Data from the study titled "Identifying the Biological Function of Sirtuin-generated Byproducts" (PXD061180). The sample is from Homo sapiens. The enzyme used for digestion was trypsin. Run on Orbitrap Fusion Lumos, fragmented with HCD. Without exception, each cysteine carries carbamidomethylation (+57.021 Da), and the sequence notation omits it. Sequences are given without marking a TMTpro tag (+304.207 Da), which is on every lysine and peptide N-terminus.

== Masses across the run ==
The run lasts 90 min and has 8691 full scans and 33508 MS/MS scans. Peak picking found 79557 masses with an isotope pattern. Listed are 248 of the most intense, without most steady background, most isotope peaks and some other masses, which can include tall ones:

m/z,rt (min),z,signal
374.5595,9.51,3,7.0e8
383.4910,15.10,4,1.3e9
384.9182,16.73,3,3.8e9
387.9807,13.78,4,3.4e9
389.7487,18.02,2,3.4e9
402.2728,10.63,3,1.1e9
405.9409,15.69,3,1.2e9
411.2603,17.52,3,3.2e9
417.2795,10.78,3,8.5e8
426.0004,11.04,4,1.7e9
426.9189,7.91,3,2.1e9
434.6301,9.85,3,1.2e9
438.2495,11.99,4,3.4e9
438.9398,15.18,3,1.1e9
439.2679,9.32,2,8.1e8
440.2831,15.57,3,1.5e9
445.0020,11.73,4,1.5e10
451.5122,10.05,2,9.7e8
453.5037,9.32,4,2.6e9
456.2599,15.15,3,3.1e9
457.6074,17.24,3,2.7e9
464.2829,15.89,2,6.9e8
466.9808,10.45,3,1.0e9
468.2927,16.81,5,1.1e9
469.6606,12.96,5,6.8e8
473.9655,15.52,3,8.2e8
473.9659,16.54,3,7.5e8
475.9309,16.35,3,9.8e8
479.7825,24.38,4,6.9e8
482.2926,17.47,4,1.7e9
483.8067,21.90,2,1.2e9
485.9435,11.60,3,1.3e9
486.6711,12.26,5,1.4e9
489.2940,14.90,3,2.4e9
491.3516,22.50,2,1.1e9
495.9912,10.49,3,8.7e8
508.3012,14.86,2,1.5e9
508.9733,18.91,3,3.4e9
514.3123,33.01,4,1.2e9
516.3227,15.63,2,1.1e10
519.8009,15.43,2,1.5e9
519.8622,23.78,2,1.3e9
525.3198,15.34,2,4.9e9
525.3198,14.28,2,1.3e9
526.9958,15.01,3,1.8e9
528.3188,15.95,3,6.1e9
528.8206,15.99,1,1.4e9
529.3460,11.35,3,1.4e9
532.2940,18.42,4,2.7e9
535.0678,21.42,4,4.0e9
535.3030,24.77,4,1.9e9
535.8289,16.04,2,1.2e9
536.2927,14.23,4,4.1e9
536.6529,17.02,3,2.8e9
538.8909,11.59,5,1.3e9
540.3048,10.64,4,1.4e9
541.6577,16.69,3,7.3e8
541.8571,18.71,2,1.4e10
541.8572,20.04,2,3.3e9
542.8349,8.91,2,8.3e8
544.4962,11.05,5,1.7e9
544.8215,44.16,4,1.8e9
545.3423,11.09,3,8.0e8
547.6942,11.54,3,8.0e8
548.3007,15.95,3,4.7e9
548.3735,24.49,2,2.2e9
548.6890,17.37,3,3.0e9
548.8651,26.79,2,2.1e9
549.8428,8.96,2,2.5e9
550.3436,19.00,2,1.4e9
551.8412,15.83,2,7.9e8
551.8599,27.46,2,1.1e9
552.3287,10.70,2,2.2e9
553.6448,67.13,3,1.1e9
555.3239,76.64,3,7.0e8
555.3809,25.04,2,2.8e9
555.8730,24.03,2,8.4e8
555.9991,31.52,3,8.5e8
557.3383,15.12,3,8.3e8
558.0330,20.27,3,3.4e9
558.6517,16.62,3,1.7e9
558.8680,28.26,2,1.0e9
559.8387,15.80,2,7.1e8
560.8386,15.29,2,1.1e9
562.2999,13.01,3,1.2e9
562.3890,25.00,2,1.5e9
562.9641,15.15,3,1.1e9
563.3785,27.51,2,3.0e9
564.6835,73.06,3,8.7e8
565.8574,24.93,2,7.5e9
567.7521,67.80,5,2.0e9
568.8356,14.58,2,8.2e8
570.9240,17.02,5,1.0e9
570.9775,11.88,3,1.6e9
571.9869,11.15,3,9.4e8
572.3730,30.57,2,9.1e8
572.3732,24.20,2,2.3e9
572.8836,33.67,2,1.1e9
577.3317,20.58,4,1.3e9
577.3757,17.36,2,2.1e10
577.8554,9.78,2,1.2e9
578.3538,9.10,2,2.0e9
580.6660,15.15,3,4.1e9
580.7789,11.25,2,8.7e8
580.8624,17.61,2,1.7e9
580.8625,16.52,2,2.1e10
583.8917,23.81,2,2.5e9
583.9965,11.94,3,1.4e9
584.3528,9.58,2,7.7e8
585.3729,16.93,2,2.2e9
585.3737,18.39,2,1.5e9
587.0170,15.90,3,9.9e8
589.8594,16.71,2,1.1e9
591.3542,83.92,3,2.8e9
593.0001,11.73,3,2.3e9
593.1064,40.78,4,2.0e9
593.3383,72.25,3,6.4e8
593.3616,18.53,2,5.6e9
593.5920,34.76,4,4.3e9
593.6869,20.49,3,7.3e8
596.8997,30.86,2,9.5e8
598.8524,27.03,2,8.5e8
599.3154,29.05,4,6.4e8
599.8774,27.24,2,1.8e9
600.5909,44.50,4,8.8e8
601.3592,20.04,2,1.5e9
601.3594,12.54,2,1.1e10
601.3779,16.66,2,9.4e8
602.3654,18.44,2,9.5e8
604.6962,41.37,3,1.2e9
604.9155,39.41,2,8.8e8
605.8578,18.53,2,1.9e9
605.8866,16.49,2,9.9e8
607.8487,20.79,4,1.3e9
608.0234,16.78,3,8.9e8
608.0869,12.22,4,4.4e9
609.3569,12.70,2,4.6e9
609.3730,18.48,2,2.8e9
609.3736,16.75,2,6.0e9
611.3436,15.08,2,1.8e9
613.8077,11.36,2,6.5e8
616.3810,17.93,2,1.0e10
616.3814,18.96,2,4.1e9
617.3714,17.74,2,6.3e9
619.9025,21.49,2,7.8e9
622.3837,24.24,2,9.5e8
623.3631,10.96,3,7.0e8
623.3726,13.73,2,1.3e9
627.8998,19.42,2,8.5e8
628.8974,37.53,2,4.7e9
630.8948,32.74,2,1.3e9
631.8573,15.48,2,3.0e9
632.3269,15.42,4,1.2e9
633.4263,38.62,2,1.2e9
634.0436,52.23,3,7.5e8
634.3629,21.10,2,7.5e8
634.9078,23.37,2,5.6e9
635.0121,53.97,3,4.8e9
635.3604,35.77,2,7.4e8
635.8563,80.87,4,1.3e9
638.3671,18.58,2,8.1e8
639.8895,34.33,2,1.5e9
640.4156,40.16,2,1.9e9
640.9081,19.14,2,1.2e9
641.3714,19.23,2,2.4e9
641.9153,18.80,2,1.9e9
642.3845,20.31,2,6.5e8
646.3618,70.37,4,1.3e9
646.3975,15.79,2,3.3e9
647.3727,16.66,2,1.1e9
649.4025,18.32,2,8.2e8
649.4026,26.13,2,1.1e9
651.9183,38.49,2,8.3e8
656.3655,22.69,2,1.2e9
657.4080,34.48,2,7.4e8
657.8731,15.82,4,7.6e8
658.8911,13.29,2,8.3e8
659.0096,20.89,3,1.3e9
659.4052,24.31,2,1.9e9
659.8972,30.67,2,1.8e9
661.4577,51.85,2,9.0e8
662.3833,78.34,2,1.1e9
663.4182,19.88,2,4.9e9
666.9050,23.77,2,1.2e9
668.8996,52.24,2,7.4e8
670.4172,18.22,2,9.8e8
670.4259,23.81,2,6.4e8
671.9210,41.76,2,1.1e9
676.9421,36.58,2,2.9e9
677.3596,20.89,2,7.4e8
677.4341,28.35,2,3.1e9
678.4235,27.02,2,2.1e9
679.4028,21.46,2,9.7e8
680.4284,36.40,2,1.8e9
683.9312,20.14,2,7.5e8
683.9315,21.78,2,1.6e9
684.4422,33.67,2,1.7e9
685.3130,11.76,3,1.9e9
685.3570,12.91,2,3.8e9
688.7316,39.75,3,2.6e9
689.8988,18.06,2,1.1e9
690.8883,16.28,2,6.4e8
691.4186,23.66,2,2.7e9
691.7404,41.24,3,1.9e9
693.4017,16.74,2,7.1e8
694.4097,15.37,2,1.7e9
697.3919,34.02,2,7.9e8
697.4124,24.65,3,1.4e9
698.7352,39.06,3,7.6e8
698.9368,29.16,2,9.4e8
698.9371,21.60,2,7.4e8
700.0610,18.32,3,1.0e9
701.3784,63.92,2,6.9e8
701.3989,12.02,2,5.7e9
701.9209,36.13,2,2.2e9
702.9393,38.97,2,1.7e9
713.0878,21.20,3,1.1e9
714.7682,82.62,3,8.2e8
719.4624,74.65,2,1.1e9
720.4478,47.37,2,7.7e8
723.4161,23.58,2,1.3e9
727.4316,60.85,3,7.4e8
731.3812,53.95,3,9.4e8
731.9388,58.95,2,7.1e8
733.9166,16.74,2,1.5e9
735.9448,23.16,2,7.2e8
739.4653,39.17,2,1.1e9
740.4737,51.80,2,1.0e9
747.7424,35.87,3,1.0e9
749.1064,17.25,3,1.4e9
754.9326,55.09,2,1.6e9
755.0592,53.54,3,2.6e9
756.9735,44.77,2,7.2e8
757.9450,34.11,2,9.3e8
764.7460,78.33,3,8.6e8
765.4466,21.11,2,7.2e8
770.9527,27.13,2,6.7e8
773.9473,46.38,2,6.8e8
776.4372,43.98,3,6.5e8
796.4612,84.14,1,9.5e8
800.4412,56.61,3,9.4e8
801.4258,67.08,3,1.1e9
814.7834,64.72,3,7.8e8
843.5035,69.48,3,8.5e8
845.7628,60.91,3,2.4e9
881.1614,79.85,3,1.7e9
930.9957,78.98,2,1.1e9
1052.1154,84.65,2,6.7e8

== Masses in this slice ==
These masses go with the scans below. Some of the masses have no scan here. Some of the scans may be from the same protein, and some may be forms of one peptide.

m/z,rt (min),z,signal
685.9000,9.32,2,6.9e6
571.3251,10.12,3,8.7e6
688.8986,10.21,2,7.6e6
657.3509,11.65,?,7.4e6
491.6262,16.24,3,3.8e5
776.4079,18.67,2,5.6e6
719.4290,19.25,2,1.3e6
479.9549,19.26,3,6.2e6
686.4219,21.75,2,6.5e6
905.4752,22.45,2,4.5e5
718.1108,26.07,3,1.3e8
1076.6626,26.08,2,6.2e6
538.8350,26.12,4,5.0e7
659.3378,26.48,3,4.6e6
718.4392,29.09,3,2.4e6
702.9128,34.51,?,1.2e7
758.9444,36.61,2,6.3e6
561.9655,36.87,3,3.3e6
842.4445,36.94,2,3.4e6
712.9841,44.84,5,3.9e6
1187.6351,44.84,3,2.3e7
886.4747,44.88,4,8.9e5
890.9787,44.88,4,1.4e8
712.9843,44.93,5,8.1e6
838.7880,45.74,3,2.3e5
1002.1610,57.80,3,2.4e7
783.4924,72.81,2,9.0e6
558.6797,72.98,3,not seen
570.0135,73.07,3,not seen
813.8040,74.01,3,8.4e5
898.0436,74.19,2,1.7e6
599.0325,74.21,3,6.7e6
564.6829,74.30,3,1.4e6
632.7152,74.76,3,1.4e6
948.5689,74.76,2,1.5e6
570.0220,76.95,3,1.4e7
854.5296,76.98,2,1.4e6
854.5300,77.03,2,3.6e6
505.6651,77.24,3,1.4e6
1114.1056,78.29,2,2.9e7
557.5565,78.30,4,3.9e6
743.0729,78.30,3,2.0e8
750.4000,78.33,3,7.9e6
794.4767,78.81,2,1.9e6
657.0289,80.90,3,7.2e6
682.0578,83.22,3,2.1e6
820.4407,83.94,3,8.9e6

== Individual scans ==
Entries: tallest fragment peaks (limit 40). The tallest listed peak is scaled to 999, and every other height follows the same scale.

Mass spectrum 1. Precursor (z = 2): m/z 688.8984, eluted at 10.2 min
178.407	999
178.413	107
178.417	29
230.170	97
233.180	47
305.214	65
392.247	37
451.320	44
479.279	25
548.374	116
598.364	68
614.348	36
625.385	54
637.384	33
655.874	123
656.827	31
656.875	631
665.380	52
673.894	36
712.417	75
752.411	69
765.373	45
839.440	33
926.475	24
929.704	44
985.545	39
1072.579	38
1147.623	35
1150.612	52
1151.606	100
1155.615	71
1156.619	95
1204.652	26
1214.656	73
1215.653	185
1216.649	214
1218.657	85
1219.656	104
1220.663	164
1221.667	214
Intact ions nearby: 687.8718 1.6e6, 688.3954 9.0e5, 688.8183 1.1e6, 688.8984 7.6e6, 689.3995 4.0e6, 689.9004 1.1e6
Peak identities: 451.320 (y1 +K) | 625.385 (y3 +SS) | 712.417 (y4 +S) | 985.545 (y7 +SSV) | 392.247 (b1 +S) | 479.279 (b2 +S) | 665.380 (b4 +SV) | 752.411 (b5 +S) | 839.440 (b6 +S) | 926.475 (b7 +S) | 637.384 (a4) | 305.214 (whole tag)
Likeliest peptide: SSSVSSSK
Estimated confidence: good
Also possible: none close
Source protein: DNA damage-binding protein 1 (DDB1, Q16531)

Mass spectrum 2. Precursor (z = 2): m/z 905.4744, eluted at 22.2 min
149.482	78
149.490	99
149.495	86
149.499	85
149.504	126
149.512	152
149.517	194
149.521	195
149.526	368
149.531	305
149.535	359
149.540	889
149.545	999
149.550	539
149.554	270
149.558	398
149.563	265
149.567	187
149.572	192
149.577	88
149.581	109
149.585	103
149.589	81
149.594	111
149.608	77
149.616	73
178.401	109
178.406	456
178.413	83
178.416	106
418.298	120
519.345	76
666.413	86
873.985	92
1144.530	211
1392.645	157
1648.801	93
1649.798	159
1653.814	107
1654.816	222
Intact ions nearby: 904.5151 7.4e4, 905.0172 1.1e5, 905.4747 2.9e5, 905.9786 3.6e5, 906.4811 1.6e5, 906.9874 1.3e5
Peak identities: 1144.530 (y10) | 1392.645 (y12 +TF) | 418.298 (b1 +I) | 519.345 (b2 +T) | 666.413 (b3 +F)
Likeliest peptide: ITFPSSQQEAQNR
Estimated confidence: good
Also possible: none close
Source protein: Chromosome transmission fidelity protein 18 homolog (CHTF18, Q8WVB6)

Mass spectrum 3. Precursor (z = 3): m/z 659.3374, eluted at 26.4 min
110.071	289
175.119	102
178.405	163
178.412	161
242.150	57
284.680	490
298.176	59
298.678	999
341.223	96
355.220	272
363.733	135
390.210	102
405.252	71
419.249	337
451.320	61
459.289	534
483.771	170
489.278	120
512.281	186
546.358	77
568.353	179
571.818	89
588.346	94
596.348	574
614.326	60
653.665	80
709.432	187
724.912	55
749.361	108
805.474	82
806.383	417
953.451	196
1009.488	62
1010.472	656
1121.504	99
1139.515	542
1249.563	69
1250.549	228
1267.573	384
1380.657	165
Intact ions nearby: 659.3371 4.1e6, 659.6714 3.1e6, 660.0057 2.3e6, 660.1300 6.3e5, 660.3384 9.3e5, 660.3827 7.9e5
Peak identities: no assignments
Likeliest peptide: unidentified

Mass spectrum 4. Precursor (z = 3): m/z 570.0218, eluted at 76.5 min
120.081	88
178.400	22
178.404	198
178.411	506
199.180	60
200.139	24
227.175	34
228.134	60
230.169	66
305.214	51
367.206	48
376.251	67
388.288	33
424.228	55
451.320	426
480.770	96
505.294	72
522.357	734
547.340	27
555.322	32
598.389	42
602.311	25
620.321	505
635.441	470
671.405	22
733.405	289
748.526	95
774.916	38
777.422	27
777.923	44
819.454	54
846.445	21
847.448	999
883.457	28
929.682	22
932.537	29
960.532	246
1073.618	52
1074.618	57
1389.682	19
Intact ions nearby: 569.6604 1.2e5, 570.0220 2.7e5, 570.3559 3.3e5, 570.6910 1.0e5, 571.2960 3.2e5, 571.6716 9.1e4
Peak identities: 451.320 (y1 +K) | 522.357 (y2 +A) | 635.441 (y3 +I) | 748.526 (y4 +L) | 376.251 (b1 +A) | 505.294 (b2 +E) | 620.321 (b3 +D) | 733.405 (b4 +L) | 847.448 (b5 +N) | 960.532 (b6 +L) | 1073.618 (b7 +L) | 602.311 (b3-18) | 819.454 (a5) | 932.537 (a6) | 199.180 (int(LL-28)) | 200.139 (int(LN-28)) | 227.175 (int(LL)) | 228.134 (int(LN)) | 305.214 (whole tag) | 1074.618 (b7 M+1)
Likeliest peptide: AEDLNLLIAK
Estimated confidence: firm
Also possible: none close
Source protein: DNA damage-binding protein 1 (DDB1, Q16531)

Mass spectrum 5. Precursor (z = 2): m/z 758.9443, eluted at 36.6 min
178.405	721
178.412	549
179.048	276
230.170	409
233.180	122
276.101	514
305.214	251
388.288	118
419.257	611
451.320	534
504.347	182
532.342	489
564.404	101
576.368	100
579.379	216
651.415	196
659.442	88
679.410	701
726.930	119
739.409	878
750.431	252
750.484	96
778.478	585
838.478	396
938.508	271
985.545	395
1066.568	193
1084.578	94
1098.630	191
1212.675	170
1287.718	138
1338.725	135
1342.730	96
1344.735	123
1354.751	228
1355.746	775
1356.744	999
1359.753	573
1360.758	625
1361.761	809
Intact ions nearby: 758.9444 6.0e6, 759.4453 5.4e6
Peak identities: 451.320 (y1 +K) | 579.379 (y2 +Q) | 739.409 (y3 +C) | 838.478 (y4 +V) | 985.545 (y5 +F) | 1098.630 (y6 +L) | 419.257 (b1 +N) | 532.342 (b2 +L) | 679.410 (b3 +F) | 778.478 (b4 +V) | 938.508 (b5 +C) | 1066.568 (b6 +Q) | 504.347 (a2) | 651.415 (a3) | 750.484 (a4) | 750.431 (parent-17^2+) | 305.214 (whole tag)
Likeliest peptide: NLFVCQK
Estimated confidence: firm
Also possible: none close
Source protein: DNA damage-binding protein 1 (DDB1, Q16531)

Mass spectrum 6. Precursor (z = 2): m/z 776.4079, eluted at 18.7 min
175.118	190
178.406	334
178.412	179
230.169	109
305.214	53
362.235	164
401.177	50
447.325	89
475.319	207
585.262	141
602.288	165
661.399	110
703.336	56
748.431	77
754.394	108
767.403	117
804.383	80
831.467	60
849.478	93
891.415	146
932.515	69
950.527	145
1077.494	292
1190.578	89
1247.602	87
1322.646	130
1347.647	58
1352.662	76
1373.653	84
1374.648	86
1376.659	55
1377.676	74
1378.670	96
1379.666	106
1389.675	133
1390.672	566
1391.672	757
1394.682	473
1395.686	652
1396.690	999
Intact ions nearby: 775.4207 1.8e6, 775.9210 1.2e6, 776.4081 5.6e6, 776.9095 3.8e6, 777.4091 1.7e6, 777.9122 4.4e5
Peak identities: 175.118 (y1 +R) | 602.288 (y5) | 703.336 (y6 +T) | 804.383 (y7 +T) | 891.415 (y8 +S) | 1077.494 (y9 +W) | 1190.578 (y10 +I) | 362.235 (b1 +G) | 475.319 (b2 +I) | 661.399 (b3 +W) | 748.431 (b4 +S) | 849.478 (b5 +T) | 950.527 (b6 +T) | 401.177 (y3-17) | 585.262 (y5-17) | 831.467 (b5-18) | 932.515 (b6-18) | 447.325 (a2) | 767.403 (parent-18^2+) | 305.214 (whole tag)
Likeliest peptide: GIWSTTPSNER
Estimated confidence: firm
Also possible: none close
Source protein: 3'-5' RNA helicase YTHDC2 (YTHDC2, Q9H6S0)

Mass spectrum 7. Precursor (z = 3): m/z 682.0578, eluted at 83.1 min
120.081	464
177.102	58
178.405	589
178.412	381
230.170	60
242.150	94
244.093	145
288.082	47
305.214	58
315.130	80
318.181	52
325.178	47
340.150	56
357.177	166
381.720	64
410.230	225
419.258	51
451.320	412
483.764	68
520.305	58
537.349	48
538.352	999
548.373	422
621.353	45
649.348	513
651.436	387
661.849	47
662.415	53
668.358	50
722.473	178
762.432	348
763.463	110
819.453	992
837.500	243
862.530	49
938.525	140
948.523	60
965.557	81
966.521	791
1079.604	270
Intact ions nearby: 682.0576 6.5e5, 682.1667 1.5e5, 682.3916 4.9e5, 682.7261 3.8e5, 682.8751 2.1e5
Peak identities: 451.320 (y1 +K) | 538.352 (y2 +S) | 651.436 (y3 +L) | 722.473 (y4 +A) | 837.500 (y5 +D) | 965.557 (y6 +Q) | 419.258 (b1 +N) | 520.305 (b2 +T) | 649.348 (b3 +E) | 762.432 (b4 +I) | 819.453 (b5 +G) | 966.521 (b6 +F) | 1079.604 (b7 +L) | 621.353 (a3) | 938.525 (a6) | 242.150 (int(LQ)) | 244.093 (int(QD)) | 315.130 (int(QDA)) | 318.181 (int(IGF)) | 357.177 (int(LQD)) | 120.081 (immonium F) | 305.214 (whole tag)
Likeliest peptide: NTEIGFLQDALSK
Estimated confidence: firm
Also possible: none close
Source protein: Aspartate--tRNA ligase, mitochondrial (DARS2, Q6PI48)

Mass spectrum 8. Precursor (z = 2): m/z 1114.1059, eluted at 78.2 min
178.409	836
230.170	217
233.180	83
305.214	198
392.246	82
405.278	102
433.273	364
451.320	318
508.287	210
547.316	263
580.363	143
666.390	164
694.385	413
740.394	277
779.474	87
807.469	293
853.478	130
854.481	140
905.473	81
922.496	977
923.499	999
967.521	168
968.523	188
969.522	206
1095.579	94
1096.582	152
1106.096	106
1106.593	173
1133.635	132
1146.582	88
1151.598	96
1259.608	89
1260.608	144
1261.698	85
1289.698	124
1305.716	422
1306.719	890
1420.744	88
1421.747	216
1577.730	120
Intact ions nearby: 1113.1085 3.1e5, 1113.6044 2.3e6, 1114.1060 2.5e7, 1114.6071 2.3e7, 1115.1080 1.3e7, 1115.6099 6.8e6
Peak identities: 451.320 (y1 +K) | 580.363 (y2 +E) | 740.394 (y3 +C) | 853.478 (y4 +L) | 967.521 (y5 +N) | 1095.579 (y6 +Q) | 1305.716 (y8 +PL) | 1420.744 (y9 +D) | 433.273 (b1 +Q) | 547.316 (b2 +N) | 694.385 (b3 +F) | 807.469 (b4 +I) | 922.496 (b5 +D) | 905.473 (b5-17) | 405.278 (a1) | 666.390 (a3) | 779.474 (a4) | 305.214 (whole tag) | 854.481 (y4 M+1) | 923.499 (b5 M+1) | 968.523 (y5 M+1) | 969.522 (y5 M+2)
Likeliest peptide: QNFIDPLQNLCEK
Estimated confidence: firm
Also possible: none close
Source protein: Endophilin-A2 (SH3GL1, Q99961)

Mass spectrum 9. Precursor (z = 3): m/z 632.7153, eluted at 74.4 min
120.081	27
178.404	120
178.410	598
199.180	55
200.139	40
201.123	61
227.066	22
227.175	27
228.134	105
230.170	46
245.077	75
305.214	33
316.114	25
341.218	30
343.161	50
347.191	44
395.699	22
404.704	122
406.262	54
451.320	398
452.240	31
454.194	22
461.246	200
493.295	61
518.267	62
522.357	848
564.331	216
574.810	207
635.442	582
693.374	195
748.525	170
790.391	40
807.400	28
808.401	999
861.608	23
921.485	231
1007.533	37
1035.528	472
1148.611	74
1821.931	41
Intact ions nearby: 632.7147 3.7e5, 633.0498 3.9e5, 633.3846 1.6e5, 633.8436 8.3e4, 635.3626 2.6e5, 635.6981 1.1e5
Against scan 4, the neutral mass is about 188.08 Da heavier. Shared peaks include scan 4's y1, y2, y3 and y4. Shifted by that mass: scan 4's b1 to 564.331 (b3 here), b2 to 693.374 (b4 here), b3 to 808.401 (b5 here), b4 to 921.485 (b6 here), b5 to 1035.528 (b7 here).
Peak identities: 451.320 (y1 +K) | 522.357 (y2 +A) | 635.442 (y3 +I) | 748.525 (y4 +L) | 861.608 (y5 +L) | 406.262 (b1 +T) | 493.295 (b2 +S) | 564.331 (b3 +A) | 693.374 (b4 +E) | 808.401 (b5 +D) | 921.485 (b6 +L) | 1035.528 (b7 +N) | 1148.611 (b8 +L) | 790.391 (b5-18) | 1007.533 (a7) | 199.180 (int(LL-28)) | 200.139 (int(LN-28)) | 227.066 (int(ED-18)) | 227.175 (int(LL)) | 228.134 (int(LN)) | 245.077 (int(ED)) | 316.114 (int(AED)) | 341.218 (int(LNL)) | 343.161 (int(DLN)) | 305.214 (whole tag)
Likeliest peptide: TSAEDLNLLIAK
Estimated confidence: firm
Also possible: none close
Source protein: DNA damage-binding protein 1 (DDB1, Q16531)

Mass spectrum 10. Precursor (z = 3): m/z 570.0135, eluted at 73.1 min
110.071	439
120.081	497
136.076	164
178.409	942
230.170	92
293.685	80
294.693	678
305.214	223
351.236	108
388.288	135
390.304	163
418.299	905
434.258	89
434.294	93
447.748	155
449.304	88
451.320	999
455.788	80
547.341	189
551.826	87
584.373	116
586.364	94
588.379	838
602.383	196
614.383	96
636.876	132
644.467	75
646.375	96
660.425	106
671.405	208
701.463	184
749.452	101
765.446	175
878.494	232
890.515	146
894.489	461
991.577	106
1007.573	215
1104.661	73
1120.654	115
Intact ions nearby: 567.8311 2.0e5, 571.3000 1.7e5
Peak identities: no assignments
Likeliest peptide: unassigned

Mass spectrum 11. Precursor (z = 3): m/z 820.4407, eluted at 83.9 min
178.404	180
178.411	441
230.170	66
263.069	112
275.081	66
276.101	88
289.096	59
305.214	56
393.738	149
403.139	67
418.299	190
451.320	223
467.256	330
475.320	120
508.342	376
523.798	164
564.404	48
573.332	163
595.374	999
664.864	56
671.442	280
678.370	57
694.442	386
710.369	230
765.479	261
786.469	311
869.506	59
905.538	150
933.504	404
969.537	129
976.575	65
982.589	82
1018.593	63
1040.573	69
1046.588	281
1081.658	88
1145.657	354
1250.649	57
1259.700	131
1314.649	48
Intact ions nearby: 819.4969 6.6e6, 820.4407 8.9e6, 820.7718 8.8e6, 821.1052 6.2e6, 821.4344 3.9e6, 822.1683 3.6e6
Peak identities: 451.320 (y1 +K) | 508.342 (y2 +G) | 595.374 (y3 +S) | 694.442 (y4 +V) | 765.479 (y5 +A) | 969.537 (y7 +GM(+15.99)) | 1040.573 (y8 +A) | 1314.649 (y10 +NC) | 418.299 (b1 +L) | 475.320 (b2 +G) | 671.442 (b4 +PV) | 786.469 (b5 +D) | 933.504 (b6 +M(+15.99)) | 1046.588 (b7 +L) | 1145.657 (b8 +V) | 1259.700 (b9 +N) | 905.538 (y7-64) | 976.575 (y8-64) | 1250.649 (y10-64) | 869.506 (b6-64) | 982.589 (b7-64) | 1081.658 (b8-64) | 1018.593 (a7) | 263.069 (int(DM(+15.99))) | 275.081 (int(NC)) | 276.101 (int(AGM(+15.99))) | 289.096 (int(CAG)) | 403.139 (int(NCAG)) | 305.214 (whole tag)
Likeliest peptide: LGPVDM(+15.99)LVNCAGM(+15.99)AVSGK
Estimated confidence: firm
Also possible: none close
Source protein: 3-ketodihydrosphingosine reductase (KDSR, Q06136)

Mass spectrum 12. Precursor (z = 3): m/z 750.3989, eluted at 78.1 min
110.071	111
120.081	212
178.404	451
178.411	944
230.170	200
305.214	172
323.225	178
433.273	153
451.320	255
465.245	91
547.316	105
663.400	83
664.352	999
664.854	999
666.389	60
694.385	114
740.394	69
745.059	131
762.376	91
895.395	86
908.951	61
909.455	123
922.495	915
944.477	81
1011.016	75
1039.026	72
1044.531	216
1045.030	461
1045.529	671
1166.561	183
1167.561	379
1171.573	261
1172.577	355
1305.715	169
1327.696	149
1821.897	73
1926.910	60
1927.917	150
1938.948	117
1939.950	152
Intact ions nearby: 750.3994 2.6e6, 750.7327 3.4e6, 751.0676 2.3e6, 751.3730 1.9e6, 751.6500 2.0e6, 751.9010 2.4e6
Compared with scan 8, this peptide measures about 21.98 Da heavier. Shared peaks include that scan's b1, b2, b3, b5 and y1. Moved by the same mass: that scan's y3 to 762.376, y8 to 1327.696.
Peak identities: 451.320 (y1 +K) | 762.376 (y3 +CE(+21.98)) | 1327.696 (y8) | 664.352 (y8^2+) | 433.273 (b1 +Q) | 547.316 (b2 +N) | 694.385 (b3 +F) | 922.495 (b5 +ID) | 666.389 (a3) | 120.081 (immonium F) | 305.214 (whole tag) | 664.854 (y8^2+ M+1)
Likeliest peptide: QNFIDPLQNLCEK + a sodium ion in place of a proton (+21.982 Da) (site open)
Estimated confidence: good
Also possible: none close
Source protein: Endophilin-A2 (SH3GL1, Q99961)

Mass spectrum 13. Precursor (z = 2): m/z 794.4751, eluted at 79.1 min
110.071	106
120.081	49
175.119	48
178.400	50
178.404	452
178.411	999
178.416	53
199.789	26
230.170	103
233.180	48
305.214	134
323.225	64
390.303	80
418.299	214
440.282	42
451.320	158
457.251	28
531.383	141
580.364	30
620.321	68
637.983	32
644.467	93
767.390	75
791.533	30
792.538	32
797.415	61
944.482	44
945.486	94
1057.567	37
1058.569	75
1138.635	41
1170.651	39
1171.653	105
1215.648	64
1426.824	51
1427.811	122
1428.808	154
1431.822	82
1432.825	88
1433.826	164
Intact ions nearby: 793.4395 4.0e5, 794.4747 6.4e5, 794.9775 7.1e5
Peak identities: 451.320 (y1 +K) | 580.364 (y2 +E) | 797.415 (y4 +GC) | 944.482 (y5 +F) | 1057.567 (y6 +L) | 1170.651 (y7 +L) | 418.299 (b1 +I) | 531.383 (b2 +L) | 644.467 (b3 +L) | 791.533 (b4 +F) | 390.303 (a1) | 120.081 (immonium F) | 305.214 (whole tag)
Likeliest peptide: ILLFGCEK
Estimated confidence: firm
Also possible: none close
Source protein: Golgin subfamily A member 4 (GOLGA4, Q13439)

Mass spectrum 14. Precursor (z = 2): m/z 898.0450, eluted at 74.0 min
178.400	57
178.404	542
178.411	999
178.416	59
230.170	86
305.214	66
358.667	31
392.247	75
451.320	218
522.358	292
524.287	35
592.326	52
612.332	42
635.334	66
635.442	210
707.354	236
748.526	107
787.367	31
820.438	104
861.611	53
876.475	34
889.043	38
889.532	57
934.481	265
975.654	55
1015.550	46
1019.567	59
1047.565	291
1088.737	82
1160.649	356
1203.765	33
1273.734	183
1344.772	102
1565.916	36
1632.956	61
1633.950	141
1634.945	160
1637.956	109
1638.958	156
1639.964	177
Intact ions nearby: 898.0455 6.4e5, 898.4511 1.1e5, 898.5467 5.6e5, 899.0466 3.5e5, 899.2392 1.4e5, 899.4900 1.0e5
Compared with scan 4, this peptide measures about 87.03 Da heavier. Shared peaks include scan 4's y1, y2, y3 and y4. Shifted by that mass: that scan's b2 to 592.326 (b3 here), b3 to 707.354 (b4 here), b4 to 820.438 (b5 here), b5 to 934.481 (b6 here), b6 to 1047.565 (b7 here).
Peak identities: 451.320 (y1 +K) | 522.358 (y2 +A) | 635.442 (y3 +I) | 748.526 (y4 +L) | 861.611 (y5 +L) | 975.654 (y6 +N) | 1088.737 (y7 +L) | 1203.765 (y8 +D) | 392.247 (b1 +S) | 592.326 (b3 +AE) | 707.354 (b4 +D) | 820.438 (b5 +L) | 934.481 (b6 +N) | 1047.565 (b7 +L) | 1160.649 (b8 +L) | 1273.734 (b9 +I) | 1344.772 (b10 +A) | 1019.567 (a7) | 889.043 (parent-18^2+) | 889.532 (parent-17^2+) | 305.214 (whole tag)
Likeliest peptide: SAEDLNLLIAK
Estimated confidence: firm
Also possible: none close
Source protein: DNA damage-binding protein 1 (DDB1, Q16531)

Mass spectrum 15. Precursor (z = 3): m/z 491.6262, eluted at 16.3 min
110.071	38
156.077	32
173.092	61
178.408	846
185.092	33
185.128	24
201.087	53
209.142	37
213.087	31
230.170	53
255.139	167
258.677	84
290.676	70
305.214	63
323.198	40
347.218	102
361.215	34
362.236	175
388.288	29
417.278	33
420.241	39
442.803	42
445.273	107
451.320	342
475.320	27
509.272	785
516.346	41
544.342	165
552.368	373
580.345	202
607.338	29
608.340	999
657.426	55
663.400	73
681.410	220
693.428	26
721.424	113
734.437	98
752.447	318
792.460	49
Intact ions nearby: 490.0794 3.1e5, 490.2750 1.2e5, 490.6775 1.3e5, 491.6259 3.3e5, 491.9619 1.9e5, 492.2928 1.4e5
Peak identities: 451.320 (y1 +K) | 552.368 (y2 +T) | 681.410 (y3 +E) | 752.447 (y4 +A) | 362.236 (b1 +G) | 509.272 (b2 +M(+15.99)) | 608.340 (b3 +V) | 721.424 (b4 +I) | 792.460 (b5 +A) | 663.400 (y3-18) | 734.437 (y4-18) | 445.273 (b2-64) | 544.342 (b3-64) | 657.426 (b4-64) | 580.345 (a3) | 693.428 (a4) | 173.092 (int(AE-28)) | 185.128 (int(IA)) | 201.087 (int(AE)) | 305.214 (whole tag)
Likeliest peptide: GM(+15.99)VIAETK
Estimated confidence: firm
Also possible: none close
Source protein: Golgin subfamily A member 4 (GOLGA4, Q13439)

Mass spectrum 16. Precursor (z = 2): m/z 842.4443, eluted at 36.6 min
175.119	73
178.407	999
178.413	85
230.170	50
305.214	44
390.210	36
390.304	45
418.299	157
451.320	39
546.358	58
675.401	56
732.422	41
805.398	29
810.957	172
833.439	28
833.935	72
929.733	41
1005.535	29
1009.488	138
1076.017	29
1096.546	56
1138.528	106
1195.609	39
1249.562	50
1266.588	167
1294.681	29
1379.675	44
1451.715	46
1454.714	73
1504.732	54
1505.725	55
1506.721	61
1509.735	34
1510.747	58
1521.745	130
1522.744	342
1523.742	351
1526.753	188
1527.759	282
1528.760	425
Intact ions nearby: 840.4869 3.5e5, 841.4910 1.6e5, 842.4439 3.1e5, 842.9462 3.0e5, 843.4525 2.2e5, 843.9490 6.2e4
Peak identities: 175.119 (y1 +R) | 390.210 (y3 +TN) | 805.398 (y7) | 1009.488 (y9 +GF) | 1138.528 (y10 +E) | 1266.588 (y11 +Q) | 418.299 (b1 +L) | 546.358 (b2 +Q) | 675.401 (b3 +E) | 732.422 (b4 +G) | 1096.546 (b7 +FGC) | 1195.609 (b8 +V) | 1294.681 (b9 +V) | 1249.562 (y11-17) | 390.304 (a1) | 833.439 (parent-18^2+) | 833.935 (parent-17^2+) | 305.214 (whole tag)
Likeliest peptide: LQEGFGCVVTNR
Estimated confidence: firm
Also possible: none close
Source protein: SERPINE1 mRNA-binding protein 1 (SERBP1, Q8NC51)

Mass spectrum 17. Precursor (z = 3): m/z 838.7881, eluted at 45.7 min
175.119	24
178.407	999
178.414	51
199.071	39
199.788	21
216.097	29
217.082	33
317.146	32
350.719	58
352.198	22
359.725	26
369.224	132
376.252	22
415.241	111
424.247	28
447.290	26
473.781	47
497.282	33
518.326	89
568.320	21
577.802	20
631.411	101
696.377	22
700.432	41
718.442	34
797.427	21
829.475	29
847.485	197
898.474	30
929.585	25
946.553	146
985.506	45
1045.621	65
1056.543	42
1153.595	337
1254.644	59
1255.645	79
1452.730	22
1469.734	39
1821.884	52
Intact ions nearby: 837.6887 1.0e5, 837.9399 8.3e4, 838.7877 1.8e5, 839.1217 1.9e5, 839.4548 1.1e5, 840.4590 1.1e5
Peak identities: 175.119 (y1 +R) | 369.224 (y3 +PP) | 497.282 (y5 +GA) | 568.320 (y6 +A) | 696.377 (y7 +Q) | 797.427 (y8 +T) | 898.474 (y9 +T) | 985.506 (y10 +S) | 1056.543 (y11 +A) | 1153.595 (y12 +P) | 1254.644 (y13 +T) | 1469.734 (y15 +SQ) | 376.252 (b1 +A) | 447.290 (b2 +A) | 518.326 (b3 +A) | 631.411 (b4 +I) | 718.442 (b5 +S) | 847.485 (b6 +E) | 946.553 (b7 +V) | 1045.621 (b8 +V) | 352.198 (y3-17) | 700.432 (b5-18) | 829.475 (b6-18) | 199.071 (int(SE-18)) | 216.097 (int(SQ)) | 217.082 (int(SE)) | 317.146 (int(SQT)) | 1255.645 (y13 M+1)
Likeliest peptide: AAAISEVVSQTPASTTQAGAPPR
Estimated confidence: firm
Also possible: none close
Source protein: Calpastatin (CAST, P20810)

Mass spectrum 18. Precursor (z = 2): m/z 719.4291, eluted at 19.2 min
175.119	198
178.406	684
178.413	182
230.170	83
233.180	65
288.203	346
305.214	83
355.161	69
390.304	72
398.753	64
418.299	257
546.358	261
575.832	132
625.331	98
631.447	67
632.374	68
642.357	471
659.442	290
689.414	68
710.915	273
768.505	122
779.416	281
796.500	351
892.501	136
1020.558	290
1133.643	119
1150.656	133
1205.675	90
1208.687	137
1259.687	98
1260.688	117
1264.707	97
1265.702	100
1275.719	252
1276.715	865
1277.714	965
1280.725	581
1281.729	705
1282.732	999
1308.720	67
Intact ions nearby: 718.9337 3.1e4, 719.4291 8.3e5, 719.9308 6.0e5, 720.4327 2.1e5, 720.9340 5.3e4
Peak identities: 175.119 (y1 +R) | 288.203 (y2 +L) | 642.357 (y5 +PQE) | 779.416 (y6 +H) | 892.501 (y7 +I) | 1020.558 (y8 +Q) | 418.299 (b1 +L) | 546.358 (b2 +Q) | 659.442 (b3 +I) | 796.500 (b4 +H) | 398.753 (b4^2+) | 1150.656 (b7 +PQE) | 575.832 (b7^2+) | 632.374 (b8^2+ +L) | 625.331 (y5-17) | 390.304 (a1) | 631.447 (a3) | 768.505 (a4) | 710.915 (parent-17^2+) | 355.161 (int(PQE)) | 305.214 (whole tag)
Likeliest peptide: LQIHPQELR
Estimated confidence: firm
Also possible: none close
Source protein: DNA damage-binding protein 1 (DDB1, Q16531)

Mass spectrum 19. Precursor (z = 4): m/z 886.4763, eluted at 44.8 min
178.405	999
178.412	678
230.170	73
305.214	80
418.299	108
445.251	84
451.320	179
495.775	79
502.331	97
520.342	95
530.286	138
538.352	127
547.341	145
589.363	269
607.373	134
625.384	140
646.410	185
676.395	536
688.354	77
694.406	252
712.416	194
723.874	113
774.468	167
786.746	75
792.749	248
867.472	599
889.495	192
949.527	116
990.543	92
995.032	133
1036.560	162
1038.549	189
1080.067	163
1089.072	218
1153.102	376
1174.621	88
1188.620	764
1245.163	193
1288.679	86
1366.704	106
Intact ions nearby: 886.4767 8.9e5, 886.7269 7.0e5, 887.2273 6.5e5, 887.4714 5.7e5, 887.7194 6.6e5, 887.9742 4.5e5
Peak identities: 451.320 (y1 +K) | 538.352 (y2 +S) | 625.384 (y3 +S) | 712.416 (y4 +S) | 418.299 (b1 +I) | 547.341 (b2 +E) | 646.410 (b3 +V) | 774.468 (b4 +Q) | 889.495 (b5 +D) | 990.543 (b6 +T) | 867.472 (b14^2+) | 995.032 (b17^2+ +PSA) | 1038.549 (b18^2+ +S) | 1089.072 (b19^2+ +T) | 1153.102 (b20^2+ +Q) | 1188.620 (b21^2+ +A) | 1245.163 (b22^2+ +L) | 1288.679 (b23^2+ +S) | 1366.704 (b25^2+ +SS(-18.01)) | 520.342 (y2-18) | 607.373 (y3-18) | 694.406 (y4-18) | 949.527 (y7-18) | 1036.560 (y8-18) | 1080.067 (b19-18^2+) | 305.214 (whole tag)
Likeliest peptide: IEVQDTSGGTTALRPSASTQALSSS(-18.01)VSSSK
Estimated confidence: speculative
Also possible: IEVQDTSGGTTALRPSASTQALSS(-18.01)SVSSSK - speculative; IEVQDTSGGTTALRPSASTQALSSSVSS(-18.01)SK - speculative; IEVQDTSGGTTALRPSASTQALSSSVS(-18.01)SSK - speculative
Source protein: DNA damage-binding protein 1 (DDB1, Q16531)

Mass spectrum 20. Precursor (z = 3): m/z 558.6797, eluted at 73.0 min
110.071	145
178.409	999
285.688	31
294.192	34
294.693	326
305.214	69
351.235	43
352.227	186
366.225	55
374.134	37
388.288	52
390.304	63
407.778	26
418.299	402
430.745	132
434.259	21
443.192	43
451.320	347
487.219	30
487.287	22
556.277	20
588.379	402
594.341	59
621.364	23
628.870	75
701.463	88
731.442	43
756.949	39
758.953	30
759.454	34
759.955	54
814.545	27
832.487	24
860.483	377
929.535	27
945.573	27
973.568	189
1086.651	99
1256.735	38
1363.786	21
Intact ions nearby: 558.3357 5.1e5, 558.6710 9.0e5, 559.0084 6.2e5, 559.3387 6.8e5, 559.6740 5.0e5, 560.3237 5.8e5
Peak identities: 451.320 (y1 +K) | 588.379 (y2 +H) | 294.693 (y2^2+) | 701.463 (y3 +L) | 351.235 (y3^2+) | 814.545 (y4 +L) | 407.778 (y4^2+) | 1256.735 (y8) | 628.870 (y8^2+) | 418.299 (b1 +L) | 731.442 (b4 +PS(-18.01)F) | 860.483 (b5 +E) | 973.568 (b6 +L) | 1086.651 (b7 +L) | 390.304 (a1) | 832.487 (a5) | 945.573 (a6) | 443.192 (int(PS(-18.01)FE)) | 556.277 (int(PS(-18.01)FEL)) | 110.071 (immonium H) | 305.214 (whole tag)
Likeliest peptide: LPS(-18.01)FELLHK
Estimated confidence: fair
Also possible: none close
Source protein: DNA damage-binding protein 1 (DDB1, Q16531), if the peptide is right

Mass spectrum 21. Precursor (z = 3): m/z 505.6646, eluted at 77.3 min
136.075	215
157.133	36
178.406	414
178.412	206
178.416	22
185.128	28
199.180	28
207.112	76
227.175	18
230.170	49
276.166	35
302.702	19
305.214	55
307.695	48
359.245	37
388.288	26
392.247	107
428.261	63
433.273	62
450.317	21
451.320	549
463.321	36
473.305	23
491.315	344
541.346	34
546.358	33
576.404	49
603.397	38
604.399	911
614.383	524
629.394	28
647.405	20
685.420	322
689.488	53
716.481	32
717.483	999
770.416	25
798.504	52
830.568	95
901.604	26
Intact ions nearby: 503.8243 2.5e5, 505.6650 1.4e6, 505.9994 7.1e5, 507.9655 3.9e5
Peak identities: 451.320 (y1 +K) | 614.383 (y2 +Y) | 307.695 (y2^2+) | 685.420 (y3 +A) | 798.504 (y4 +L) | 392.247 (b1 +S) | 491.315 (b2 +V) | 604.399 (b3 +L) | 717.483 (b4 +L) | 830.568 (b5 +L) | 901.604 (b6 +A) | 473.305 (b2-18) | 463.321 (a2) | 576.404 (a3) | 689.488 (a4) | 157.133 (int(LA-28)) | 185.128 (int(LA)) | 199.180 (int(LL-28)) | 227.175 (int(LL)) | 136.075 (immonium Y) | 305.214 (whole tag)
Likeliest peptide: SVLLLAYK
Estimated confidence: firm
Also possible: none close
Source protein: DNA damage-binding protein 1 (DDB1, Q16531)

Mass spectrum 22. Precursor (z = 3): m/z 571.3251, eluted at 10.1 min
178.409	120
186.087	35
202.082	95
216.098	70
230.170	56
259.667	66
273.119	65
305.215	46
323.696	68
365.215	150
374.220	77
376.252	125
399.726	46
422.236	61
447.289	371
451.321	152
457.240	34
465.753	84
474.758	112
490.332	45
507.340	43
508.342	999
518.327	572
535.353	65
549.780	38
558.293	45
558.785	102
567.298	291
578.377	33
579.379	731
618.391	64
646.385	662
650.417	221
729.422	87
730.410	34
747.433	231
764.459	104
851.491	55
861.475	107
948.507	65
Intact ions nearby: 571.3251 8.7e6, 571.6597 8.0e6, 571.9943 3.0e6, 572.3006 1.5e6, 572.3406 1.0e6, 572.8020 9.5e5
Peak identities: 451.321 (y1 +K) | 508.342 (y2 +G) | 579.379 (y3 +A) | 650.417 (y4 +A) | 764.459 (y5 +N) | 851.491 (y6 +S) | 376.252 (b1 +A) | 447.289 (b2 +A) | 518.327 (b3 +A) | 646.385 (b4 +Q) | 747.433 (b5 +T) | 861.475 (b6 +N) | 948.507 (b7 +S) | 374.220 (y5-17^2+) | 474.758 (y7-17^2+) | 729.422 (b5-18) | 730.410 (b5-17) | 490.332 (a3) | 618.391 (a4) | 186.087 (int(NA)) | 202.082 (int(NS)) | 216.098 (int(TN)) | 273.119 (int(SNA)) | 305.215 (whole tag)
Likeliest peptide: AAAQTNSNAAGK
Estimated confidence: firm
Also possible: none close
Source protein: SERPINE1 mRNA-binding protein 1 (SERBP1, Q8NC51)

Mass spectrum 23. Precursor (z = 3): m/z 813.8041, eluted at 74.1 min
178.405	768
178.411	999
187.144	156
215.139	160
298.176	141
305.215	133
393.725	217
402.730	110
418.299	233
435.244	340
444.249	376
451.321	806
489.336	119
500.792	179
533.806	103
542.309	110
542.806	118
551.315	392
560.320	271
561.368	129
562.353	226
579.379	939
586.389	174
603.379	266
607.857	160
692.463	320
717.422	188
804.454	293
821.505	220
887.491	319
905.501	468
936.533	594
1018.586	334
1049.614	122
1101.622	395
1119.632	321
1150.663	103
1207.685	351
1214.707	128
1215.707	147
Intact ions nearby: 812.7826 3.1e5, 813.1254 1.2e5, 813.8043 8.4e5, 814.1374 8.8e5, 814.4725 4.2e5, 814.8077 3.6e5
Peak identities: 451.321 (y1 +K) | 579.379 (y2 +Q) | 692.463 (y3 +I) | 821.505 (y4 +E) | 936.533 (y5 +D) | 1049.614 (y6 +I) | 1150.663 (y7 +T) | 1207.685 (y8 +G) | 418.299 (b1 +L) | 489.336 (b2 +A) | 603.379 (b3 +N) | 717.422 (b4 +N) | 804.454 (b5 +S) | 905.501 (b6 +T) | 1018.586 (b7 +L) | 1119.632 (b8 +T) | 561.368 (y2-18) | 562.353 (y2-17) | 887.491 (b6-18) | 1101.622 (b8-18) | 1214.707 (b9-18) | 187.144 (int(TL-28)) | 215.139 (int(TL)) | 305.215 (whole tag) | 1215.707 (b9-18 M+1)
Likeliest peptide: LANNSTLTIGTIDEIQK
Estimated confidence: firm
Also possible: none close
Source protein: DNA damage-binding protein 1 (DDB1, Q16531)

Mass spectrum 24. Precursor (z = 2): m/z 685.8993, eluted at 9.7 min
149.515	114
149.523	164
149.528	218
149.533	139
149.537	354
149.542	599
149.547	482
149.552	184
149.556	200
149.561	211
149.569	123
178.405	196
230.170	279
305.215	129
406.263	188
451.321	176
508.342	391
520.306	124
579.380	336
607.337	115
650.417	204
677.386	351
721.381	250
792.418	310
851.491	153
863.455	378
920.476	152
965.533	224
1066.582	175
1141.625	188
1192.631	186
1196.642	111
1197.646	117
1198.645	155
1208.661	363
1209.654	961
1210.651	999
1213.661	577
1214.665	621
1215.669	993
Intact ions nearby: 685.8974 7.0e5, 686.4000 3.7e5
Compared with scan 22, this peptide measures about 341.17 Da lighter. Shared peaks include that scan's y1, y2, y3, y4 and y6. Moved by the same mass: that scan's b5 to 406.263 (b1 here), b6 to 520.306 (b2 here), b7 to 607.337 (b3 here).
Peak identities: 451.321 (y1 +K) | 508.342 (y2 +G) | 579.380 (y3 +A) | 650.417 (y4 +A) | 851.491 (y6 +SN) | 965.533 (y7 +N) | 406.263 (b1 +T) | 520.306 (b2 +N) | 607.337 (b3 +S) | 721.381 (b4 +N) | 792.418 (b5 +A) | 863.455 (b6 +A) | 920.476 (b7 +G) | 677.386 (parent-17^2+) | 305.215 (whole tag)
Likeliest peptide: TNSNAAGK
Estimated confidence: firm
Also possible: none close
Source protein: SERPINE1 mRNA-binding protein 1 (SERBP1, Q8NC51)

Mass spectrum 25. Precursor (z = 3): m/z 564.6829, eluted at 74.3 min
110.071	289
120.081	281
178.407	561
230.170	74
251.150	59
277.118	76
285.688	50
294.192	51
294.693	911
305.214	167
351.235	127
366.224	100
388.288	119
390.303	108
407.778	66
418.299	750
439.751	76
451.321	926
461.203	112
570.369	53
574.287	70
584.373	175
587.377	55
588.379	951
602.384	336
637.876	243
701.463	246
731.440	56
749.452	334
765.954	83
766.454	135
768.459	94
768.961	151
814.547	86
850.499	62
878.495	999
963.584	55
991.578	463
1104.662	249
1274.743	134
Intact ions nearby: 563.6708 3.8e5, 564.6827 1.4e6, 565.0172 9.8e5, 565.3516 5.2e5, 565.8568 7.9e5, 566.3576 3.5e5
Peak identities: 451.321 (y1 +K) | 588.379 (y2 +H) | 294.693 (y2^2+) | 701.463 (y3 +L) | 351.235 (y3^2+) | 814.547 (y4 +L) | 407.778 (y4^2+) | 1274.743 (y8) | 637.876 (y8^2+) | 418.299 (b1 +L) | 602.384 (b3 +PS) | 749.452 (b4 +F) | 878.495 (b5 +E) | 991.578 (b6 +L) | 1104.662 (b7 +L) | 570.369 (y2-18) | 584.373 (b3-18) | 731.440 (b4-18) | 390.303 (a1) | 850.499 (a5) | 963.584 (a6) | 251.150 (int(LH)) | 277.118 (int(FE)) | 461.203 (int(PSFE)) | 574.287 (int(PSFEL)) | 110.071 (immonium H) | 120.081 (immonium F) | 305.214 (whole tag)
Likeliest peptide: LPSFELLHK
Estimated confidence: firm
Also possible: none close
Source protein: DNA damage-binding protein 1 (DDB1, Q16531)

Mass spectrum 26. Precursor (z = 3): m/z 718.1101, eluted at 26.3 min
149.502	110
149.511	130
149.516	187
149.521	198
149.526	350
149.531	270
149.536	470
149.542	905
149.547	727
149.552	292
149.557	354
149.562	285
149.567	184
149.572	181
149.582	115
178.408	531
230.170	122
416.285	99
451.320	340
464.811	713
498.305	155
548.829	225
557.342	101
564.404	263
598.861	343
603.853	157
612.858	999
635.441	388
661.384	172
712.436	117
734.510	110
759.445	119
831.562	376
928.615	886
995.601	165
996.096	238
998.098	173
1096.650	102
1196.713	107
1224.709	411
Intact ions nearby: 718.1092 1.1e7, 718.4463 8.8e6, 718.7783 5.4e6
Peak identities: 451.320 (y1 +K) | 564.404 (y2 +L) | 635.441 (y3 +A) | 734.510 (y4 +V) | 831.562 (y5 +P) | 416.285 (y5^2+) | 928.615 (y6 +P) | 464.811 (y6^2+) | 995.601 (b3 +KEE) | 498.305 (b3^2+) | 1096.650 (b4 +T) | 548.829 (b4^2+) | 1224.709 (b5 +Q) | 612.858 (b5^2+) | 661.384 (b6^2+ +P) | 759.445 (b8^2+ +PV) | 603.853 (b5-18^2+) | 1196.713 (a5) | 712.436 (parent-17^3+)
Likeliest peptide: KEETQPPVALK
Estimated confidence: firm
Also possible: none close
Source protein: SERPINE1 mRNA-binding protein 1 (SERBP1, Q8NC51)

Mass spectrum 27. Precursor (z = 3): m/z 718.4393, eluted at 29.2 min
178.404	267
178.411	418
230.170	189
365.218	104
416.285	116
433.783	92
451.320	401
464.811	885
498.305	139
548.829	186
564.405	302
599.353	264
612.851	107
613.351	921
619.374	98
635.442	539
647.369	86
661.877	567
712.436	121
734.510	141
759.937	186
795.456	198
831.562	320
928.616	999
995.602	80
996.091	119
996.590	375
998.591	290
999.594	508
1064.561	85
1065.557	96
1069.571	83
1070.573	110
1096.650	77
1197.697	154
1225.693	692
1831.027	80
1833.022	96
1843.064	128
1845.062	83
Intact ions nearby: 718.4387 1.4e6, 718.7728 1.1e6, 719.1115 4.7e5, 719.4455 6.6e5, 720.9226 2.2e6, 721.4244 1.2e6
Against scan 26, the neutral mass is about 0.99 Da heavier. Recurring here: scan 26's y1, y2, y3, y4, y5, y5^2+, y6 and y6^2+. Shifted by that mass, divided by the ion's charge: scan 26's b5 to 1225.693, b5^2+ to 613.351, b6^2+ to 661.877, b8^2+ to 759.937.
Peak identities: 451.320 (y1 +K) | 564.405 (y2 +L) | 635.442 (y3 +A) | 734.510 (y4 +V) | 831.562 (y5 +P) | 416.285 (y5^2+) | 928.616 (y6 +P) | 464.811 (y6^2+) | 433.783 (b2^2+ +KE) | 995.602 (b3 +E) | 498.305 (b3^2+) | 1096.650 (b4 +T) | 548.829 (b4^2+) | 1225.693 (b5 +Q(+0.98)) | 613.351 (b5^2+) | 661.877 (b6^2+ +P) | 759.937 (b8^2+ +PV) | 795.456 (b9^2+ +A) | 1197.697 (a5) | 712.436 (parent-18^3+) | 365.218 (int(PPVA))
Likeliest peptide: KEETQ(+0.98)PPVALK
Estimated confidence: firm
Also possible: none close
Source protein: SERPINE1 mRNA-binding protein 1 (SERBP1, Q8NC51)

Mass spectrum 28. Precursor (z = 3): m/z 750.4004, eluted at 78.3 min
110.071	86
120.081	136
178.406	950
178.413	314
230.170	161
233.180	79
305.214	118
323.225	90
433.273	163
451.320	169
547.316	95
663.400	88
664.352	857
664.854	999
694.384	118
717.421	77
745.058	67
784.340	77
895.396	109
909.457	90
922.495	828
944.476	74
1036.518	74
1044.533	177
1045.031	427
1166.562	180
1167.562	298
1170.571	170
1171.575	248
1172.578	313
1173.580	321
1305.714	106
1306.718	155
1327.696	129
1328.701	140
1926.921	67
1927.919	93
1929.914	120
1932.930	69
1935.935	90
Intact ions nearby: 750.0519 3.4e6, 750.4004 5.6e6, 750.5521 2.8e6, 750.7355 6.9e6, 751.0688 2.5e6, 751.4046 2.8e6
Peak identities: 451.320 (y1 +K) | 1327.696 (y8) | 664.352 (y8^2+) | 433.273 (b1 +Q) | 547.316 (b2 +N) | 694.384 (b3 +F) | 922.495 (b5 +ID) | 120.081 (immonium F) | 305.214 (whole tag) | 664.854 (y8^2+ M+1) | 1328.701 (y8 M+1)
Likeliest peptide: QNFIDPLQNLCEK with a sodium ion in place of a proton (+21.982 Da); the site is not settled
Estimated confidence: tentative
Also possible: none close
Source protein: Endophilin-A2 (SH3GL1, Q99961), if the peptide is right

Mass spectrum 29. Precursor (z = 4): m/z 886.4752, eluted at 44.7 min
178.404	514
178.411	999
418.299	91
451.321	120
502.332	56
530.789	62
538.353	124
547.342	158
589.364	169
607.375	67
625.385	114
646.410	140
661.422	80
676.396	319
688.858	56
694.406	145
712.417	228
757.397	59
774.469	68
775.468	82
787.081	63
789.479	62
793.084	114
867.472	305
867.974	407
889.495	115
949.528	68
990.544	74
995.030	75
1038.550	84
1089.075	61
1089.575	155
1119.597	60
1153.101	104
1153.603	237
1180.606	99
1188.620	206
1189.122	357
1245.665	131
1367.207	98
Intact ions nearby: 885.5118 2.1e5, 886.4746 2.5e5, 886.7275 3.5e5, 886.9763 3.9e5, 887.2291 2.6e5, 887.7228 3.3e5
Peak identities: 451.321 (y1 +K) | 538.353 (y2 +S) | 625.385 (y3 +S) | 694.406 (y4 +S(-18.01)) | 418.299 (b1 +I) | 547.342 (b2 +E) | 646.410 (b3 +V) | 774.469 (b4 +Q) | 889.495 (b5 +D) | 990.544 (b6 +T) | 867.472 (b14^2+) | 995.030 (b17^2+ +PSA) | 1038.550 (b18^2+ +S) | 1089.075 (b19^2+ +T) | 1153.101 (b20^2+ +Q) | 1188.620 (b21^2+ +A) | 607.375 (y3-18) | 676.396 (y4-18) | 775.468 (y5-18) | 949.528 (y7-18) | 1367.207 (b25-17^2+) | 867.974 (b14^2+ M+1) | 1089.575 (b19^2+ M+1) | 1153.603 (b20^2+ M+1) | 1189.122 (b21^2+ M+1)
Likeliest peptide: IEVQDTSGGTTALRPSASTQALSSSVS(-18.01)SSK
Estimated confidence: speculative
Also possible: IEVQDTSGGTTALRPSASTQALSS(-18.01)SVSSSK - speculative; IEVQDTSGGTTALRPSASTQALSSS(-18.01)VSSSK - speculative; IEVQDTSGGTTALRPSASTQALSSSVSS(-18.01)SK - speculative
Source protein: DNA damage-binding protein 1 (DDB1, Q16531), if the peptide is right

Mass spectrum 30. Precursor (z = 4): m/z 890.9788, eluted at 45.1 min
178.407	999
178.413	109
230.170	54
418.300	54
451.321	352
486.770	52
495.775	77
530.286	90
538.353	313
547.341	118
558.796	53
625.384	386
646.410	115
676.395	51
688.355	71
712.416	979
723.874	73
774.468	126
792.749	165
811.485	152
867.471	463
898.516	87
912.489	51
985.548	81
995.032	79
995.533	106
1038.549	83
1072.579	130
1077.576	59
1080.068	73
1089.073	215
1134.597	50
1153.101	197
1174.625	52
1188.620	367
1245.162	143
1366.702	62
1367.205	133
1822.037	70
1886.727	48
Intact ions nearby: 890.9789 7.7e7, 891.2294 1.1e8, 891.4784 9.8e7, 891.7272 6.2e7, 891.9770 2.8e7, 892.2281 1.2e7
Relative to scan 1, the neutral mass is about 2184.10 Da heavier. The peaks in common include that scan's y1, y3, y4 and y7.
Peak identities: 451.321 (y1 +K) | 538.353 (y2 +S) | 625.384 (y3 +S) | 712.416 (y4 +S) | 811.485 (y5 +V) | 898.516 (y6 +S) | 985.548 (y7 +S) | 1072.579 (y8 +S) | 418.300 (b1 +I) | 547.341 (b2 +E) | 646.410 (b3 +V) | 774.468 (b4 +Q) | 1077.576 (b7 +DTS) | 1134.597 (b8 +G) | 867.471 (b14^2+) | 995.032 (b17^2+ +PSA) | 1038.549 (b18^2+ +S) | 1089.073 (b19^2+ +T) | 1153.101 (b20^2+ +Q) | 1188.620 (b21^2+ +A) | 1245.162 (b22^2+ +L) | 1080.068 (b19-18^2+) | 1366.702 (b25-18^2+) | 1367.205 (b25-17^2+) | 995.533 (b17^2+ M+1)
Likeliest peptide: IEVQDTSGGTTALRPSASTQALSSSVSSSK
Estimated confidence: firm
Also possible: none close
Source protein: DNA damage-binding protein 1 (DDB1, Q16531)

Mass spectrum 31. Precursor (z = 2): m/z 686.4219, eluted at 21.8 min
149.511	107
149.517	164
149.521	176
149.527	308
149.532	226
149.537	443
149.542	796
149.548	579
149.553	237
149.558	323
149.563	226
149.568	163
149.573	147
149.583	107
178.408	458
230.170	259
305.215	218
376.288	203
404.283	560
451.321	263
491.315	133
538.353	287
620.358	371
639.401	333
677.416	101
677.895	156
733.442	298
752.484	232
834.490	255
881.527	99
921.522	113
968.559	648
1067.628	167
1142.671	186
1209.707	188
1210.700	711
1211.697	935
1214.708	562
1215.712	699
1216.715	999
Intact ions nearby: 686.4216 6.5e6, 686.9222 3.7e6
Peak identities: 451.321 (y1 +K) | 538.353 (y2 +S) | 639.401 (y3 +T) | 752.484 (y4 +L) | 881.527 (y5 +E) | 968.559 (y6 +S) | 404.283 (b1 +V) | 491.315 (b2 +S) | 620.358 (b3 +E) | 733.442 (b4 +L) | 834.490 (b5 +T) | 921.522 (b6 +S) | 376.288 (a1) | 677.416 (parent-18^2+) | 305.215 (whole tag)
Likeliest peptide: VSELTSK
Estimated confidence: firm
Also possible: none close
Source protein: Golgin subfamily A member 4 (GOLGA4, Q13439)

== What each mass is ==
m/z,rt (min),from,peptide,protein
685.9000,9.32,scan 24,TNSNAAGK,SERBP1
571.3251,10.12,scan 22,AAAQTNSNAAGK,SERBP1
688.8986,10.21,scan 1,SSSVSSSK,DDB1
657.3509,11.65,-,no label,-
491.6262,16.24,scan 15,GM(+15.99)VIAETK,GOLGA4
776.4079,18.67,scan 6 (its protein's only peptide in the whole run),GIWSTTPSNER,YTHDC2 (rests on one peptide)
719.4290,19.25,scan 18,LQIHPQELR,DDB1
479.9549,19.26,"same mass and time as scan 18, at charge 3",LQIHPQELR,DDB1
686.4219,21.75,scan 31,VSELTSK,GOLGA4
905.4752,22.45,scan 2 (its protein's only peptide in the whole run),ITFPSSQQEAQNR,CHTF18 (rests on one peptide)
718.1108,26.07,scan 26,KEETQPPVALK,SERBP1
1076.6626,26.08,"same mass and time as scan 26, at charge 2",KEETQPPVALK,SERBP1
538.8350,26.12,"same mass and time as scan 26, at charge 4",KEETQPPVALK,SERBP1
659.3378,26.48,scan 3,no label,-
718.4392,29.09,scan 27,KEETQ(+0.98)PPVALK,SERBP1
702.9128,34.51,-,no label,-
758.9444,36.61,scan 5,NLFVCQK,DDB1
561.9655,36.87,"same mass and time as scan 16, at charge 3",LQEGFGCVVTNR,SERBP1
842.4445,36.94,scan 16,LQEGFGCVVTNR,SERBP1
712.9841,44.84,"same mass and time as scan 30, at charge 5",IEVQDTSGGTTALRPSASTQALSSSVSSSK,DDB1
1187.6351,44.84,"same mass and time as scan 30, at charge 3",IEVQDTSGGTTALRPSASTQALSSSVSSSK,DDB1
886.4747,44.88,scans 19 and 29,IEVQDTSGGTTALRPSASTQALSSS(-18.01)VSSSK (site uncertain),DDB1
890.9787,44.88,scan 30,IEVQDTSGGTTALRPSASTQALSSSVSSSK,DDB1
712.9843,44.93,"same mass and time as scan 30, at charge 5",IEVQDTSGGTTALRPSASTQALSSSVSSSK,DDB1
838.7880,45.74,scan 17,AAAISEVVSQTPASTTQAGAPPR,CAST
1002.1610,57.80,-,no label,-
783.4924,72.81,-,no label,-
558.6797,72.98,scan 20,LPS(-18.01)FELLHK (uncertain),"DDB1, if the peptide is right"
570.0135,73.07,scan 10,no label,-
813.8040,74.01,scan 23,LANNSTLTIGTIDEIQK,DDB1
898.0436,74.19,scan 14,SAEDLNLLIAK,DDB1
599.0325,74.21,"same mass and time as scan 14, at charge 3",SAEDLNLLIAK,DDB1
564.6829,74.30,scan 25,LPSFELLHK,DDB1
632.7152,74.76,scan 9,TSAEDLNLLIAK,DDB1
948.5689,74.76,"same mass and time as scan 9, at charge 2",TSAEDLNLLIAK,DDB1
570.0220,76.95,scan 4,AEDLNLLIAK,DDB1
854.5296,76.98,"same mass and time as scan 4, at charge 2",AEDLNLLIAK,DDB1
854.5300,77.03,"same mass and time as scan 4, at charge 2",AEDLNLLIAK,DDB1
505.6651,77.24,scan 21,SVLLLAYK,DDB1
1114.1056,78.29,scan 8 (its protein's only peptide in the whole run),QNFIDPLQNLCEK,SH3GL1 (rests on one peptide)
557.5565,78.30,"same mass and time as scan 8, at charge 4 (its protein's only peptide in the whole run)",QNFIDPLQNLCEK,SH3GL1 (rests on one peptide)
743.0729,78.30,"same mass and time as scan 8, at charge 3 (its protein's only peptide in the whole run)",QNFIDPLQNLCEK,SH3GL1 (rests on one peptide)
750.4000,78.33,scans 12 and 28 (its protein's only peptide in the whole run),QNFIDPLQNLCEK with a sodium ion in place of a proton (+21.982 Da) (unlocalised),SH3GL1 (rests on one peptide)
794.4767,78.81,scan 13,ILLFGCEK,GOLGA4
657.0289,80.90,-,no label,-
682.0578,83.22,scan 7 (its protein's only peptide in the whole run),NTEIGFLQDALSK,DARS2 (rests on one peptide)
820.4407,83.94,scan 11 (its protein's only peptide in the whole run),LGPVDM(+15.99)LVNCAGM(+15.99)AVSGK,KDSR (rests on one peptide)

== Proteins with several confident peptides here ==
- Scans 1, 4, 5, 9, 14, 18, 19, 21, 23, 25 and 30: 10 peptides of DNA damage-binding protein 1 (DDB1, Q16531). These scans cover residues 24-35, 519-527, 571-579, 693-709, 740-769, 929-936 and 973-979 of its 1140 residues. Scans 20 and 29 may belong here too.
- Scans 13, 15 and 31: 3 peptides of Golgin subfamily A member 4 (GOLGA4, Q13439). These scans cover residues 363-370, 1080-1087 and 1171-1177 of its 2230 residues.
- Scans 16, 22, 24, 26 and 27: 4 peptides of SERPINE1 mRNA-binding protein 1 (SERBP1, Q8NC51). These scans cover residues 5-16, 57-68 and 92-102 of its 408 residues.